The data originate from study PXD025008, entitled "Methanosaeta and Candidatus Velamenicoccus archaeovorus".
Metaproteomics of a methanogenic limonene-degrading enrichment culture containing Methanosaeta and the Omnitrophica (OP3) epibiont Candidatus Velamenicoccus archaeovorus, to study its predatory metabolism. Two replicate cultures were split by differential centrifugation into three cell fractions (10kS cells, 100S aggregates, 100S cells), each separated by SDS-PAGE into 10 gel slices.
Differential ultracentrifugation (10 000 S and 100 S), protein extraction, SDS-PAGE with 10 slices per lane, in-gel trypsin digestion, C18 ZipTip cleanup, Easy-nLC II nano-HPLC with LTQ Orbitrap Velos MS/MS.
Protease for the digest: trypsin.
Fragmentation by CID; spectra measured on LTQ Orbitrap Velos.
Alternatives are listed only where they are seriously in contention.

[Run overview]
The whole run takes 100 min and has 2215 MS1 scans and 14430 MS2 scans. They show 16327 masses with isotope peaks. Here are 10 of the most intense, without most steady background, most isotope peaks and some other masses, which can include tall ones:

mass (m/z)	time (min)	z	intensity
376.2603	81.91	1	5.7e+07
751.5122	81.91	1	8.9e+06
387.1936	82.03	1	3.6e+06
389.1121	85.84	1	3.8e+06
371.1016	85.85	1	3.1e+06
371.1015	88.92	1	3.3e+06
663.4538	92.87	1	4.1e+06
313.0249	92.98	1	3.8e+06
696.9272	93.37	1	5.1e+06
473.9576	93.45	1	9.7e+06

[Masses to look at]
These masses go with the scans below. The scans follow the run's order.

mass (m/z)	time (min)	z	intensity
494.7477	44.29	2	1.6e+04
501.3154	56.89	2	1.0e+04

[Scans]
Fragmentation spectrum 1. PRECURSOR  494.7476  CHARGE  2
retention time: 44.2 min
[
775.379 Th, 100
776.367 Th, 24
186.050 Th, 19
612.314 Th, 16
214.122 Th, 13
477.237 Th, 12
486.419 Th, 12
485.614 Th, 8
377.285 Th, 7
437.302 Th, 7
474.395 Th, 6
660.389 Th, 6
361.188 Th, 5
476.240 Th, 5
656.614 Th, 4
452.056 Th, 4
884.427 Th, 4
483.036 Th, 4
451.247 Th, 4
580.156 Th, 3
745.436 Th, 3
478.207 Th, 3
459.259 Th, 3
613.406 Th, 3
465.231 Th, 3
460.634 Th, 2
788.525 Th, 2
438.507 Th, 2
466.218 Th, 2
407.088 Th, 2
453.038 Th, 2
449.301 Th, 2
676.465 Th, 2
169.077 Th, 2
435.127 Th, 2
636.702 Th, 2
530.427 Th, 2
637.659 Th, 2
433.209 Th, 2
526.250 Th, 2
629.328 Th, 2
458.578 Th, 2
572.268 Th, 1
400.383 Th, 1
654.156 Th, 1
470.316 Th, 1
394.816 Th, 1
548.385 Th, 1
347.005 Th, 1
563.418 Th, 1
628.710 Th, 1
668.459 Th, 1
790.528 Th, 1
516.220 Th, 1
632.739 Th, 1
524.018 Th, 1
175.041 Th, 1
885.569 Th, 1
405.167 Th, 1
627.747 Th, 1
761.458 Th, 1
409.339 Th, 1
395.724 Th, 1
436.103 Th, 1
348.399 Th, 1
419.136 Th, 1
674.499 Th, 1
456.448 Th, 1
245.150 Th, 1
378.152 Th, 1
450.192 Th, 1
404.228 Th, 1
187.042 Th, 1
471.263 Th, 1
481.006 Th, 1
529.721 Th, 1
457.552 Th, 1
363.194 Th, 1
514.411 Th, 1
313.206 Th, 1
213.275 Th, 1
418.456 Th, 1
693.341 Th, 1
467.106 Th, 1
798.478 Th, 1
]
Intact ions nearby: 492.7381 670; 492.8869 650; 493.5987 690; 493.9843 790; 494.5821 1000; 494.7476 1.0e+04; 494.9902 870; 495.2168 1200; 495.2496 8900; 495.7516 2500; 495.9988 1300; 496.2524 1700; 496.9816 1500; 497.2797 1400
Marked peaks: 775.379 -> y(7) | 612.314 -> y(6) | 214.122 -> b(2) | 465.231 -> y(5)
Call: NVYFFGGGK
ID confidence: fairly high, 90%
Also possible: none

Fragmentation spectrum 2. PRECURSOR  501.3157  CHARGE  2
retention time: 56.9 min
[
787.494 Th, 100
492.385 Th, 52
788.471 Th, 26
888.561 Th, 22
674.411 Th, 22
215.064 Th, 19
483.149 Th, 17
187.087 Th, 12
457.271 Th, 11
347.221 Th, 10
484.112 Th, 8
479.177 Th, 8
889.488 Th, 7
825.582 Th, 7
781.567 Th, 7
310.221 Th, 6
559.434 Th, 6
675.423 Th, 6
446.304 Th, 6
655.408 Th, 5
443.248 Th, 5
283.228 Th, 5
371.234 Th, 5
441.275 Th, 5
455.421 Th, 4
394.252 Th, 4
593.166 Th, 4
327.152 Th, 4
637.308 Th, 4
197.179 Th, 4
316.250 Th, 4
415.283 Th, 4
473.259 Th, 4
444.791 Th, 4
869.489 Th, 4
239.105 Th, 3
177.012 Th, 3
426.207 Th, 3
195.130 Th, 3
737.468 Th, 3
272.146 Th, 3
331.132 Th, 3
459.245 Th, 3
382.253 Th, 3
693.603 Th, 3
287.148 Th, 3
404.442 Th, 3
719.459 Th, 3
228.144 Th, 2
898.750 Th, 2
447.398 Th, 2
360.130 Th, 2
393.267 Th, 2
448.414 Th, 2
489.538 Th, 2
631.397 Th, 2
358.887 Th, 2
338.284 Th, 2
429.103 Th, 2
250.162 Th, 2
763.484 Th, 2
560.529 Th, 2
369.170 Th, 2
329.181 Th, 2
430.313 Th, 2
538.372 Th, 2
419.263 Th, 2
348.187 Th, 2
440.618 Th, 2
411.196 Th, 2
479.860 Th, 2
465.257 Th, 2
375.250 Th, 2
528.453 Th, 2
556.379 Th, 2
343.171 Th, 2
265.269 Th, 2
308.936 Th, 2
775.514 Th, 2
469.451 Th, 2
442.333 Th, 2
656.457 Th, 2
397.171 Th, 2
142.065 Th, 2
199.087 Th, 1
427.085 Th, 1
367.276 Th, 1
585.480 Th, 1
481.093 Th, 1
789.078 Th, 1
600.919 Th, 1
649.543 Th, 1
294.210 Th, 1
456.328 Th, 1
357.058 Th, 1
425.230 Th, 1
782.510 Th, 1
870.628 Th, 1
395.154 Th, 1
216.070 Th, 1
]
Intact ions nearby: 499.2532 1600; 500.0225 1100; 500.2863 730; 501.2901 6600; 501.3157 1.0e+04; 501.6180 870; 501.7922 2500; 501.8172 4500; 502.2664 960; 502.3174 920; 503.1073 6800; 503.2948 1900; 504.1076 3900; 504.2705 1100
Marked peaks: 787.494 -> y(7) | 888.561 -> y(8) | 674.411 -> y(6) | 347.221 -> y(3) | 310.221 -> b(3)-H2O | 675.423 -> y(6) iso1 | 446.304 -> y(4) | 655.408 -> b(6) | 443.248 -> b(4) | 441.275 -> internal LDLV | 394.252 -> y(7) 2+ | 444.791 -> y(8) 2+ | 425.230 -> b(4)-H2O
Call: ITLDLVSLK
ID confidence: high, 99%
Also possible: none

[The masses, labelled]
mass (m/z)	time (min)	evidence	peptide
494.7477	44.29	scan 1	NVYFFGGGK
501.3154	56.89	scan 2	ITLDLVSLK